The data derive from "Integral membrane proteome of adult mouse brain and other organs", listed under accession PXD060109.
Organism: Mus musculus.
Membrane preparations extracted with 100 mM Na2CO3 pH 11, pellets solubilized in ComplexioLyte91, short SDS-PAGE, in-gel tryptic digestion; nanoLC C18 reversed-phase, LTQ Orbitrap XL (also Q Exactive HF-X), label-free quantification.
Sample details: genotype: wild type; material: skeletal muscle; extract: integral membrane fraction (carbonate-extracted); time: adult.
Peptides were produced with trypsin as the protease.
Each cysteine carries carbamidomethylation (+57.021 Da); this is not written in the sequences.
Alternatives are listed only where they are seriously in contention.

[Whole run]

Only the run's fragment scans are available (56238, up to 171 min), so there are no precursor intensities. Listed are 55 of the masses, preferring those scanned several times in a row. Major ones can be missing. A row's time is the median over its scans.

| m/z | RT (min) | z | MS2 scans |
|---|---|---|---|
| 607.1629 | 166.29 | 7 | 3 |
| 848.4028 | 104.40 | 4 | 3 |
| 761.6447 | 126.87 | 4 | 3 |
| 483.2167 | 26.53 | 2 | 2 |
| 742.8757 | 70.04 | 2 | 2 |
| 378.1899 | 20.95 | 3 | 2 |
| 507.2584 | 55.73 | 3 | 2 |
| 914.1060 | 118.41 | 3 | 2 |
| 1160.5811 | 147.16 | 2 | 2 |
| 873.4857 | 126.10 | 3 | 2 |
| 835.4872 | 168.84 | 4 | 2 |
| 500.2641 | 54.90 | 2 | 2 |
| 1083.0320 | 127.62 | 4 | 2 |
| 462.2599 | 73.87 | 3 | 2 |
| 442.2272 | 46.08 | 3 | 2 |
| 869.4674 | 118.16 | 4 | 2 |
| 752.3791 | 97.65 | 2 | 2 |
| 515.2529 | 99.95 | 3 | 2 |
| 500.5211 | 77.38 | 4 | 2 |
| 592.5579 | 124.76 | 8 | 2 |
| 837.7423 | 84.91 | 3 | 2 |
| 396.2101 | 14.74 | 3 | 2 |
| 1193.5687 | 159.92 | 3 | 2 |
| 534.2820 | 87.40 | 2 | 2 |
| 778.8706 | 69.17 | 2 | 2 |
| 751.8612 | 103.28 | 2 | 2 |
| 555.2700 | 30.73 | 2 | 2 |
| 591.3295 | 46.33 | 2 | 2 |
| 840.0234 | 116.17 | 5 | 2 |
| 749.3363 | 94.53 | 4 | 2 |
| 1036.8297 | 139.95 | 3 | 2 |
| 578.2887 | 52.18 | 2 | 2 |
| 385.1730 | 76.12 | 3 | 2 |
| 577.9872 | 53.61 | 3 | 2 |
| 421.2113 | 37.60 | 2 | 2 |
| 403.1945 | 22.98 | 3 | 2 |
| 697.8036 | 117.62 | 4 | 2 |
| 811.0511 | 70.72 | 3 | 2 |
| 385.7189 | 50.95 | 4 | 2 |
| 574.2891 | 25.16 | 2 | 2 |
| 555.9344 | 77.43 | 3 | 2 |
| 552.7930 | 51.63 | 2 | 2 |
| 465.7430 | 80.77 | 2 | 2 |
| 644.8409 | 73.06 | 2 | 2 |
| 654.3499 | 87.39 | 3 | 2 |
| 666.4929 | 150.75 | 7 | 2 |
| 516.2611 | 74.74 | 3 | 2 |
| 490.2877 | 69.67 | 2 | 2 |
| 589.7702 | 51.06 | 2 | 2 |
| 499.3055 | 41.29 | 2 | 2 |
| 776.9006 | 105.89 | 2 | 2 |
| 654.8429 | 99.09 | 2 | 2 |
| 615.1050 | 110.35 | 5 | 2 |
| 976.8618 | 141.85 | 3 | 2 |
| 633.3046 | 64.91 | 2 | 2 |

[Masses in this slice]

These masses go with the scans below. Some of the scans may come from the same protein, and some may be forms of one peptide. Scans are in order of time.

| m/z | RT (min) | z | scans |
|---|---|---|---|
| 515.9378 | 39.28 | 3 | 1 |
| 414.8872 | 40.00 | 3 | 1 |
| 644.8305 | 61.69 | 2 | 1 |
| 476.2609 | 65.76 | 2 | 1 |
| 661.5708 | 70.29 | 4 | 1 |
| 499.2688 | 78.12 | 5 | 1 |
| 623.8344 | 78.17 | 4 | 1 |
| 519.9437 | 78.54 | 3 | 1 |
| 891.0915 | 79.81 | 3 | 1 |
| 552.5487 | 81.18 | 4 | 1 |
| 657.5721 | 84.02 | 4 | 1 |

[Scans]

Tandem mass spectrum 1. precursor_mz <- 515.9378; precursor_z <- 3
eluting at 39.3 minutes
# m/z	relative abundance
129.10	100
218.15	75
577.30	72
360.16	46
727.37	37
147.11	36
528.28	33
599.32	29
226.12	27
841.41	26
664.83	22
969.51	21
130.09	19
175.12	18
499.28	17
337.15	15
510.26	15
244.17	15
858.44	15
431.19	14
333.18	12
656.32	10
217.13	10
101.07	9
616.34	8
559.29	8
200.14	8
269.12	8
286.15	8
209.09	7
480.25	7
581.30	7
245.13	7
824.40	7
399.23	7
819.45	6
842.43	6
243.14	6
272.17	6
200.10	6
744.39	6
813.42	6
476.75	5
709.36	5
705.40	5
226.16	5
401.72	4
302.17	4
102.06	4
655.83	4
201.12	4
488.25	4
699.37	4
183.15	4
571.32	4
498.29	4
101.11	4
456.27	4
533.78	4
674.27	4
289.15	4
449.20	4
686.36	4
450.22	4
Shortlist:
1) ERIEAQNKPFDAK	99%
Protein: Myosin-4 (Myh4, Q5SX39) (or a close relative)
What each peak is: 147.11 is y1 +K, 218.15 is y2 +A, 333.18 is y3 +D, 480.25 is y4 +F, 577.30 is y5 +P, 289.15 is y5²⁺, 705.40 is y6 +K, 286.15 is b2 +ER, 399.23 is b3 +I, 528.28 is b4 +E, 599.32 is b5 +A, 727.37 is b6 +Q, 841.41 is b7 +N, 969.51 is b8 +K, 533.78 is b9²⁺ +P, 664.83 is b11²⁺ +FD, 129.10 is y1-H2O, 130.09 is y1-NH3, 200.14 is y2-H2O, 201.12 is y2-NH3, 559.29 is y5-H2O, 269.12 is b2-NH3, 581.30 is b5-H2O, 709.36 is b6-H2O, 476.75 is b8-NH3²⁺, 655.83 is b11-H2O²⁺, 656.32 is b11-NH3²⁺, 102.06 is a1, 571.32 is a5, 813.42 is a7, 510.26 is parent-NH3³⁺, 200.10 is int(AQ), 217.13 is int(PF-CO), 226.16 is int(KP), 243.14 is int(NK), 245.13 is int(PF), 360.16 is int(PFD), 431.19 is int(PFDA), 488.25 is int(KPFD), 101.07 is imm Q, 101.11 is imm K

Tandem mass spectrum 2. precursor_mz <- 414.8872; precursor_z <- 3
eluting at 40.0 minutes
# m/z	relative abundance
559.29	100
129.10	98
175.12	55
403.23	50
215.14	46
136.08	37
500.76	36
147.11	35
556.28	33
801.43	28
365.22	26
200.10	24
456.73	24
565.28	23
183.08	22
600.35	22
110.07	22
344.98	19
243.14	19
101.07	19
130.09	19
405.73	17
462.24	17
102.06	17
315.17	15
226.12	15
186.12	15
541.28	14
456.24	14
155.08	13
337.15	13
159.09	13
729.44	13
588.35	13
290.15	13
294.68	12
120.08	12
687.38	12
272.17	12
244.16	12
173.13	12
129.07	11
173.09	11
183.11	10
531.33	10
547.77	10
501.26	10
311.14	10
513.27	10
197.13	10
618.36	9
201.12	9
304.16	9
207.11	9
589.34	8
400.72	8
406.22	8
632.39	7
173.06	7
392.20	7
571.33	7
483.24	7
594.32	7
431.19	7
Shortlist:
1) IEAQNKPFD[-18.0106]AK	90%
Protein: Myosin-4 (Myh4, Q5SX39) (or a close relative)
What each peak is: 147.11 is y1 +K, 315.17 is y3 +D[-18.0106]A, 462.24 is y4 +F, 559.29 is y5 +P, 687.38 is y6 +K, 801.43 is y7 +N, 500.76 is y9²⁺ +AQ, 565.28 is y10²⁺ +E, 243.14 is b2 +IE, 129.10 is y1-H2O, 130.09 is y1-NH3, 201.12 is y2-NH3, 541.28 is y5-H2O, 456.73 is y8-NH3²⁺, 456.24 is b8-NH3²⁺, 215.14 is a2, 101.07 is imm Q, 102.06 is imm E, 120.08 is imm F

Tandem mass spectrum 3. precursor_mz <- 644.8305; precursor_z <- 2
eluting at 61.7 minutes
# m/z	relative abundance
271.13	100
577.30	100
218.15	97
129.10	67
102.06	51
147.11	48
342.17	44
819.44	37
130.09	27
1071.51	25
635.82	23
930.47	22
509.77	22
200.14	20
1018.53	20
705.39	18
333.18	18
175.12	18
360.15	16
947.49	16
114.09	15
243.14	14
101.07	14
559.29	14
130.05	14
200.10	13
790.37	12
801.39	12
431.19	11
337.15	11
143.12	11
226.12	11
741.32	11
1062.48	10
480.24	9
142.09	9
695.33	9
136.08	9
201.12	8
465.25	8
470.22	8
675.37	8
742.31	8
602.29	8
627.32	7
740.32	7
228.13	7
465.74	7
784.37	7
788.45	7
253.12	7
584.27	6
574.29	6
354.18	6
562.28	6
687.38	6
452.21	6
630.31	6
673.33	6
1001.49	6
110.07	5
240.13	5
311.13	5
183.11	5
Compared with scan 1, the neutral mass is about 257.15 Da lighter. Recurring here: that scan's y1, y2, y3, y4, y5 and y6. Moved by the same mass: scan 1's b3 to 142.09 (b1 here), b4 to 271.13 (b2 here), b5 to 342.17 (b3 here), b6 to 470.22 (b4 here), b7 to 584.27 (b5 here).
Shortlist:
1) [+27.9949]-IEAQNKPFDAK	90%
Protein: Myosin-4 (Myh4, Q5SX39) (or a close relative)
What each peak is: 147.11 is y1 +K, 218.15 is y2 +A, 333.18 is y3 +D, 480.24 is y4 +F, 577.30 is y5 +P, 705.39 is y6 +K, 819.44 is y7 +N, 947.49 is y8 +Q, 1018.53 is y9 +A, 509.77 is y9²⁺, 574.29 is y10²⁺ +E, 142.09 is b1 +[+27.9949]-I, 271.13 is b2 +E, 342.17 is b3 +A, 470.22 is b4 +Q, 584.27 is b5 +N, 1071.51 is b9, 129.10 is y1-H2O, 130.09 is y1-NH3, 200.14 is y2-H2O, 201.12 is y2-NH3, 559.29 is y5-H2O, 687.38 is y6-H2O, 930.47 is y8-NH3, 465.25 is y8-H2O²⁺, 465.74 is y8-NH3²⁺, 253.12 is b2-H2O, 452.21 is b4-H2O, 695.33 is b6-NH3, 114.09 is a1, 635.82 is parent-H2O²⁺, 200.10 is int(AQ), 360.15 is int(PFD), 431.19 is int(PFDA), 101.07 is imm Q, 102.06 is imm E

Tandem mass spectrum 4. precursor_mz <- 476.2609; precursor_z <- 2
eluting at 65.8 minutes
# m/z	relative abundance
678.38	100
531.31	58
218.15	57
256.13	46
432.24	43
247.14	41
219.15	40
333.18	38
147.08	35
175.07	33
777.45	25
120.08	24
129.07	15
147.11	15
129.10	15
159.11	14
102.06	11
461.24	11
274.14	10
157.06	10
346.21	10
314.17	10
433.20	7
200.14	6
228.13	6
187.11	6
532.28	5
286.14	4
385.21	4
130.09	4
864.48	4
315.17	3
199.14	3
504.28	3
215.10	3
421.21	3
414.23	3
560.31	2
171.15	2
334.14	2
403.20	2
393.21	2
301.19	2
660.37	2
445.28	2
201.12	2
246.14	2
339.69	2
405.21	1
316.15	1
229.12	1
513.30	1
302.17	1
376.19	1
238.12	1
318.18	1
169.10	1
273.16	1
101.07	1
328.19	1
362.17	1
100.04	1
Shortlist:
1) SSVFVVDAK	99%
Protein: Myosin-4 (Myh4, Q5SX39) (or a close relative)
What each peak is: 147.11 is y1 +K, 218.15 is y2 +A, 333.18 is y3 +D, 432.24 is y4 +V, 531.31 is y5 +V, 678.38 is y6 +F, 339.69 is y6²⁺, 777.45 is y7 +V, 864.48 is y8 +S, 175.07 is b2 +SS, 274.14 is b3 +V, 421.21 is b4 +F, 129.10 is y1-H2O, 130.09 is y1-NH3, 200.14 is y2-H2O, 201.12 is y2-NH3, 315.17 is y3-H2O, 414.23 is y4-H2O, 513.30 is y5-H2O, 660.37 is y6-H2O, 157.06 is b2-H2O, 256.13 is b3-H2O, 403.20 is b4-H2O, 147.08 is a2, 246.14 is a3, 393.21 is a4, 159.11 is int(SV-CO), 169.10 is int(SV-H2O), 171.15 is int(VV-CO), 187.11 is int(SV), 199.14 is int(VV), 215.10 is int(VD), 219.15 is int(VF-CO), 247.14 is int(VF), 286.14 is int(VDA), 314.17 is int(VVD), 346.21 is int(VFV), 385.21 is int(VVDA), 445.28 is int(VFVV), 461.24 is int(FVVD), 120.08 is imm F

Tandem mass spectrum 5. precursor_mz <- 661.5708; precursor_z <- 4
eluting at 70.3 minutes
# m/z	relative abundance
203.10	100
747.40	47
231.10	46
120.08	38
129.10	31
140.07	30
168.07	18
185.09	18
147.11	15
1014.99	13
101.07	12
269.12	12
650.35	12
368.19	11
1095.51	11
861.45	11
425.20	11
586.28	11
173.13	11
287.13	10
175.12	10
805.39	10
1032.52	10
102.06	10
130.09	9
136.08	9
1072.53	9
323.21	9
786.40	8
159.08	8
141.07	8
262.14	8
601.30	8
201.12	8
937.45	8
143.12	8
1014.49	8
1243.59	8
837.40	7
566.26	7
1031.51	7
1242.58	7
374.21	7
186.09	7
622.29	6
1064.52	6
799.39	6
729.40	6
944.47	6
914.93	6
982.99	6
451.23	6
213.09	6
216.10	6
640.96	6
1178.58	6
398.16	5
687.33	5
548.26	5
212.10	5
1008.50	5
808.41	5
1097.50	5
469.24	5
Shortlist:
1) TEGGATVTVKDDQVFSM[+15.9949]NPPKYDK	99%
Protein: Myosin-4 (Myh4, Q5SX39)
What each peak is: 147.11 is y1 +K, 262.14 is y2 +D, 425.20 is y3 +Y, 650.35 is y5 +PK, 747.40 is y6 +P, 374.21 is y6²⁺, 861.45 is y7 +N, 1095.51 is y9 +SM[+15.9949], 548.26 is y9²⁺, 1242.58 is y10 +F, 1014.49 is y17²⁺, 1178.58 is y21²⁺, 231.10 is b2 +TE, 129.10 is y1-H2O, 130.09 is y1-NH3, 729.40 is y6-H2O, 1031.51 is y9-CH4SO, 213.09 is b2-H2O, 398.16 is b5-H2O, 203.10 is a2, 173.13 is int(TV-CO), 186.09 is int(GGA), 201.12 is int(TV), 212.10 is int(NP), 287.13 is int(GGAT), 323.21 is int(PPK), 601.30 is int(PPKYD), 101.07 is imm Q, 102.06 is imm E, 120.08 is imm F, 136.08 is imm Y, 1014.99 is y17²⁺ isotope, 1243.59 is y10 isotope

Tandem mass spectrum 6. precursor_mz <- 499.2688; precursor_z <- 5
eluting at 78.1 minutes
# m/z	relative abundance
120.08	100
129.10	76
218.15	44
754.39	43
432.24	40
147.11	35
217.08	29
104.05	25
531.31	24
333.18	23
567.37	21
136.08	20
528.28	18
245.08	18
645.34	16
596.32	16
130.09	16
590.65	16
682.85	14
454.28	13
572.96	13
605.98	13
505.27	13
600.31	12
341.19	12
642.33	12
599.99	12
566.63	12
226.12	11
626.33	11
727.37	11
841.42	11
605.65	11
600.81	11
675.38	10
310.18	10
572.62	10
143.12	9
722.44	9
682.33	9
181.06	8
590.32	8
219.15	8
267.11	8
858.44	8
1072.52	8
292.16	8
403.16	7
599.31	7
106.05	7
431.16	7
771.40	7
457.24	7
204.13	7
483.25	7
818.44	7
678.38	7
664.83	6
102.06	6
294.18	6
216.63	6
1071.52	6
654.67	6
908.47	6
Against scan 1, this peptide measures about 946.52 Da heavier. Shared peaks include that scan's b4, b5, b6, b7, b11²⁺, y1, y2 and y3.
Shortlist:
1) ERIEAQNKPFDAK[+14.0157]SSVFVVDAK	70%
2) ERIEAQNK[+14.0157]PFDAKSSVFVVDAK	5%
3) ERIEAQNKPFD[+14.0157]AKSSVFVVDAK	5%
The site of the modification is ambiguous.
Protein: Myosin-4 (Myh4, Q5SX39) (or a close relative)
What each peak is for the leading candidate: 147.11 is y1 +K, 218.15 is y2 +A, 333.18 is y3 +D, 432.24 is y4 +V, 216.63 is y4²⁺, 531.31 is y5 +V, 678.38 is y6 +F, 528.28 is b4, 599.31 is b5 +A, 727.37 is b6 +Q, 841.42 is b7 +N, 664.83 is b11²⁺, 771.40 is b13²⁺ +AK[+14.0157], 858.44 is b15²⁺ +SS, 572.62 is b15³⁺, 605.65 is b16³⁺ +V, 654.67 is b17³⁺ +F, 129.10 is y1-H2O, 130.09 is y1-NH3, 102.06 is a1, 120.08 is imm F, 572.96 is b15³⁺ isotope, 605.98 is b16³⁺ isotope

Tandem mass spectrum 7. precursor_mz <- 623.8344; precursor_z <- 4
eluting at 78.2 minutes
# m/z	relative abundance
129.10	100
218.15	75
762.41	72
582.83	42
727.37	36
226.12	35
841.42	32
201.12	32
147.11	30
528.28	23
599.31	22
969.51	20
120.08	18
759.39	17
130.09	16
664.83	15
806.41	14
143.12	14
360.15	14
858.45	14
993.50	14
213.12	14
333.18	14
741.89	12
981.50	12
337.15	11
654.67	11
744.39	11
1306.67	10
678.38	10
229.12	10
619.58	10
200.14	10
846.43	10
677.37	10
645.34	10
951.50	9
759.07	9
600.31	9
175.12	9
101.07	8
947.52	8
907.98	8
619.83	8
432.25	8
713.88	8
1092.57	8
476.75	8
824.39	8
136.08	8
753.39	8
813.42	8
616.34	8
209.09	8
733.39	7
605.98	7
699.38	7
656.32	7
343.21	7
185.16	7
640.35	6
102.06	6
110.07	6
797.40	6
Against scan 1, this peptide measures about 946.52 Da heavier. Shared peaks include that scan's b5, b6, b7, b8, b11²⁺, y1, y2 and y3. Moved by the same mass, divided by the ion's charge: scan 1's y5²⁺ to 762.41 (y14²⁺ here).
Shortlist:
1) ERIEAQNKPFDAK[+14.0157]SSVFVVDAK	85%
Protein: Myosin-4 (Myh4, Q5SX39) (or a close relative)
What each peak is: 147.11 is y1 +K, 218.15 is y2 +A, 333.18 is y3 +D, 432.25 is y4 +V, 678.38 is y6 +FV, 951.50 is y9 +SSV, 582.83 is y11²⁺ +AK[+14.0157], 640.35 is y12²⁺ +D, 713.88 is y13²⁺ +F, 762.41 is y14²⁺ +P, 947.52 is y17²⁺ +QNK, 528.28 is b4, 599.31 is b5 +A, 727.37 is b6 +Q, 841.42 is b7 +N, 969.51 is b8 +K, 664.83 is b11²⁺ +PFD, 858.45 is b15²⁺, 907.98 is b16²⁺ +V, 981.50 is b17²⁺ +F, 654.67 is b17³⁺, 759.07 is b20³⁺ +VVD, 129.10 is y1-H2O, 130.09 is y1-NH3, 200.14 is y2-H2O, 201.12 is y2-NH3, 753.39 is y14-H2O²⁺, 824.39 is b7-NH3, 476.75 is b8-NH3²⁺, 656.32 is b11-NH3²⁺, 806.41 is b14-NH3²⁺, 102.06 is a1, 699.38 is a6, 813.42 is a7, 619.58 is parent-NH3⁴⁺, 360.15 is int(PFD), 101.07 is imm Q, 120.08 is imm F, 619.83 is parent-NH3⁴⁺ isotope

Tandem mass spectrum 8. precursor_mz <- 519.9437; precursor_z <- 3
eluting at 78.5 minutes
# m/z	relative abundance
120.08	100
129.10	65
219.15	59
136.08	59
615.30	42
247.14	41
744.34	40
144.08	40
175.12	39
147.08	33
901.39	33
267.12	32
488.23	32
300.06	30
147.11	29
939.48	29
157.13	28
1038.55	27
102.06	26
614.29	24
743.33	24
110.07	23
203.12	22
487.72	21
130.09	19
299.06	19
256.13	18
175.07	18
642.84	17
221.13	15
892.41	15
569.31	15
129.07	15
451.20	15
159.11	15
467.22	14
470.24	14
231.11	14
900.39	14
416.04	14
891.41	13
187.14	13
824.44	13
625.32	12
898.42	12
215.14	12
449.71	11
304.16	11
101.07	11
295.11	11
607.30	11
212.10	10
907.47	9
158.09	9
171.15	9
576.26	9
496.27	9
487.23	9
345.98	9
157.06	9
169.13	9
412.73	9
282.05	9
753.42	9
Compared with scan 4, this peptide measures about 606.30 Da heavier. Recurring here: scan 4's b2 and y1. Shifted by that mass, divided by the ion's charge: scan 4's y2 to 824.44 (y7 here), y3 to 939.48 (y8 here), y4 to 1038.55 (y9 here), y6²⁺ to 642.84 (y11²⁺ here).
Shortlist:
1) SSVFVVDAKESYVK	99%
Protein: Myosin-4 (Myh4, Q5SX39)
What each peak is: 147.11 is y1 +K, 496.27 is y4 +SYV, 625.32 is y5 +E, 753.42 is y6 +K, 824.44 is y7 +A, 412.73 is y7²⁺, 939.48 is y8 +D, 470.24 is y8²⁺, 1038.55 is y9 +V, 569.31 is y10²⁺ +V, 642.84 is y11²⁺ +F, 175.07 is b2 +SS, 129.10 is y1-H2O, 130.09 is y1-NH3, 157.06 is b2-H2O, 256.13 is b3-H2O, 147.08 is a2, 102.06 is imm E, 120.08 is imm F, 136.08 is imm Y

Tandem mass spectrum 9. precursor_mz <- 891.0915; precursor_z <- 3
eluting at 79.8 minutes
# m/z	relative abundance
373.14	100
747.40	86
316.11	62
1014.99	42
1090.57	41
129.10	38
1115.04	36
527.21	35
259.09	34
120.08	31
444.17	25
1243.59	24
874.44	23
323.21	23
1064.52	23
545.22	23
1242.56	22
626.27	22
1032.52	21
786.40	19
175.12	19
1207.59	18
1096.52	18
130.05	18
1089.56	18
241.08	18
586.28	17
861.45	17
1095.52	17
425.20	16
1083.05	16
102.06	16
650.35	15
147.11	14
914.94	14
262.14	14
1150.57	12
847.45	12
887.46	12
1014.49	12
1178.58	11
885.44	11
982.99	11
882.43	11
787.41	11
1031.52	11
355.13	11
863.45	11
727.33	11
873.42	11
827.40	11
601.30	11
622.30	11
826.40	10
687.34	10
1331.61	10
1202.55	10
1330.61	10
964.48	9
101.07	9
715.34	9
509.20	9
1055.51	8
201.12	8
Compared with scan 5, this peptide measures about 28.00 Da heavier. Shared peaks include that scan's y2, y3, y5, y6, y7, y9, y17²⁺ and y21²⁺. Moved by the same mass: that scan's b2 to 259.09.
Shortlist:
1) [+27.9949]-TEGGATVTVKDDQVFSM[+15.9949]NPPKYDK	90%
Protein: Myosin-4 (Myh4, Q5SX39)
What each peak is: 147.11 is y1 +K, 262.14 is y2 +D, 425.20 is y3 +Y, 650.35 is y5 +PK, 747.40 is y6 +P, 861.45 is y7 +N, 1095.52 is y9 +SM[+15.9949], 1014.49 is y17²⁺, 1178.58 is y21²⁺, 130.05 is b1 +[+27.9949]-T, 259.09 is b2 +E, 316.11 is b3 +G, 373.14 is b4 +G, 444.17 is b5 +A, 545.22 is b6 +T, 1202.55 is b12, 1330.61 is b13 +Q, 715.34 is b14²⁺ +V, 129.10 is y1-H2O, 1031.52 is y9-CH4SO, 1055.51 is y18-NH3²⁺, 241.08 is b2-H2O, 355.13 is b4-H2O, 527.21 is b6-H2O, 626.27 is b7-H2O, 727.33 is b8-H2O, 826.40 is b9-H2O, 102.06 is a1, 201.12 is int(TV), 323.21 is int(PPK), 601.30 is int(PPKYD), 101.07 is imm Q, 120.08 is imm F, 827.40 is b9-H2O isotope, 1096.52 is y9 isotope, 1331.61 is b13 isotope

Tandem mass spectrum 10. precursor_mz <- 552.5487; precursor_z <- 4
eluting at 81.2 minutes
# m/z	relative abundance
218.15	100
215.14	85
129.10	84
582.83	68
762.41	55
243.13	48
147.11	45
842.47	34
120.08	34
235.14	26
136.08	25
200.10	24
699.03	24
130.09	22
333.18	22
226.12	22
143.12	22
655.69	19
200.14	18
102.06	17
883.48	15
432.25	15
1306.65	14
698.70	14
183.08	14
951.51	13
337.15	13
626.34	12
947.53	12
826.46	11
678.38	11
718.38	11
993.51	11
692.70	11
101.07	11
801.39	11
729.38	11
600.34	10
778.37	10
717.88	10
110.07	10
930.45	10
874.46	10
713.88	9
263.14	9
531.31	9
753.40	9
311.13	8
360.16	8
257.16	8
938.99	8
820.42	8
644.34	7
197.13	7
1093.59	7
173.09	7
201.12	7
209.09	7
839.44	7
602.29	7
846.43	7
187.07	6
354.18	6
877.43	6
Relative to scan 7, the neutral mass is about 285.14 Da lighter. The peaks in common include that scan's y2, y3, y4, y6, y9, y11²⁺, y13²⁺ and y14²⁺. Moved by the same mass: scan 7's b4 to 243.13 (b2 here).
Shortlist:
1) IEAQNKPFDAK[+14.0157]SSVFVVDAK	80%
2) IEAQNKPFD[+14.0157]AKSSVFVVDAK	5%
The site of the modification is ambiguous.
Protein: Myosin-4 (Myh4, Q5SX39) (or a close relative)
What each peak is for the leading candidate: 147.11 is y1 +K, 218.15 is y2 +A, 333.18 is y3 +D, 432.25 is y4 +V, 531.31 is y5 +V, 678.38 is y6 +F, 951.51 is y9 +SSV, 582.83 is y11²⁺ +AK[+14.0157], 713.88 is y13²⁺ +FD, 762.41 is y14²⁺ +P, 826.46 is y15²⁺ +K, 883.48 is y16²⁺ +N, 655.69 is y18³⁺ +AQ, 698.70 is y19³⁺ +E, 243.13 is b2 +IE, 129.10 is y1-H2O, 130.09 is y1-NH3, 200.14 is y2-H2O, 201.12 is y2-NH3, 753.40 is y14-H2O²⁺, 874.46 is y16-H2O²⁺, 938.99 is y17-NH3²⁺, 215.14 is a2, 187.07 is int(DA), 200.10 is int(AQ), 360.16 is int(PFD), 101.07 is imm Q, 102.06 is imm E, 120.08 is imm F, 699.03 is y19³⁺ isotope

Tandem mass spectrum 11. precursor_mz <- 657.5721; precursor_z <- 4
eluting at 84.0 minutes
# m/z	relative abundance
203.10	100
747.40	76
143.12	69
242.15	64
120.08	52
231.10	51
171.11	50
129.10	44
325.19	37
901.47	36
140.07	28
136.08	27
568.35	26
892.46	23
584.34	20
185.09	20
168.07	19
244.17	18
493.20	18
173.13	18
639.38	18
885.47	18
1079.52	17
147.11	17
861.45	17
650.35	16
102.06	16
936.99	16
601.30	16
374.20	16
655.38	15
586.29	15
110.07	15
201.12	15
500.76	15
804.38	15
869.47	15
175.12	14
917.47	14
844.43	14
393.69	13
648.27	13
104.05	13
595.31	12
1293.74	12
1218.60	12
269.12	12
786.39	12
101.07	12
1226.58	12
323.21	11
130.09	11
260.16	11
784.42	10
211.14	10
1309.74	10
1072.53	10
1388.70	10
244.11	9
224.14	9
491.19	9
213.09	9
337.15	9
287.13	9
Compared with scan 5, the neutral mass is about 15.99 Da lighter. Shared peaks include scan 5's b2, y1, y5, y6, y6²⁺ and y7. Moved by the same mass: that scan's y9 to 1079.52, y10 to 1226.58.
Shortlist:
1) TEGGATVTVKDDQVFSMNPPKYDK	90%
Protein: Myosin-4 (Myh4, Q5SX39)
What each peak is: 147.11 is y1 +K, 650.35 is y5, 747.40 is y6 +P, 374.20 is y6²⁺, 861.45 is y7 +N, 1079.52 is y9 +SM, 1226.58 is y10 +F, 231.10 is b2 +TE, 129.10 is y1-H2O, 130.09 is y1-NH3, 213.09 is b2-H2O, 203.10 is a2, 287.13 is int(GGAT), 323.21 is int(PPK), 101.07 is imm Q, 102.06 is imm E, 104.05 is imm M, 120.08 is imm F, 136.08 is imm Y

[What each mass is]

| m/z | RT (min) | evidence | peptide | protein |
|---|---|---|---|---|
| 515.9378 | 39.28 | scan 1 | ERIEAQNKPFDAK | Myh4 (or a close relative) |
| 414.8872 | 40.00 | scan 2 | IEAQNKPFD[-18.0106]AK | Myh4 (or a close relative) |
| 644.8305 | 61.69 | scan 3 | [+27.9949]-IEAQNKPFDAK | Myh4 (or a close relative) |
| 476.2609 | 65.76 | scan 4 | SSVFVVDAK | Myh4 (or a close relative) |
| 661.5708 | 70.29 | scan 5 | TEGGATVTVKDDQVFSM[+15.9949]NPPKYDK | Myh4 |
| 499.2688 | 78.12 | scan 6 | ERIEAQNKPFDAK[+14.0157]SSVFVVDAK (site uncertain) | Myh4 (or a close relative) |
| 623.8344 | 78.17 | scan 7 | ERIEAQNKPFDAK[+14.0157]SSVFVVDAK | Myh4 (or a close relative) |
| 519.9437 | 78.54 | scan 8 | SSVFVVDAKESYVK | Myh4 |
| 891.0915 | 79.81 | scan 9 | [+27.9949]-TEGGATVTVKDDQVFSM[+15.9949]NPPKYDK | Myh4 |
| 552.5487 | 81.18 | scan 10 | IEAQNKPFDAK[+14.0157]SSVFVVDAK (site uncertain) | Myh4 (or a close relative) |
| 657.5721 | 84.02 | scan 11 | TEGGATVTVKDDQVFSMNPPKYDK | Myh4 |

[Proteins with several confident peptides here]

- Scans 1, 2, 3, 4, 5, 6, 7, 8, 9, 10 and 11: 7 peptides of Myosin-4 (Myh4, Q5SX39). These scans cover residues 23-49 and 64-87 of its 1939 residues. 5 of the peptides could also come from a close relative.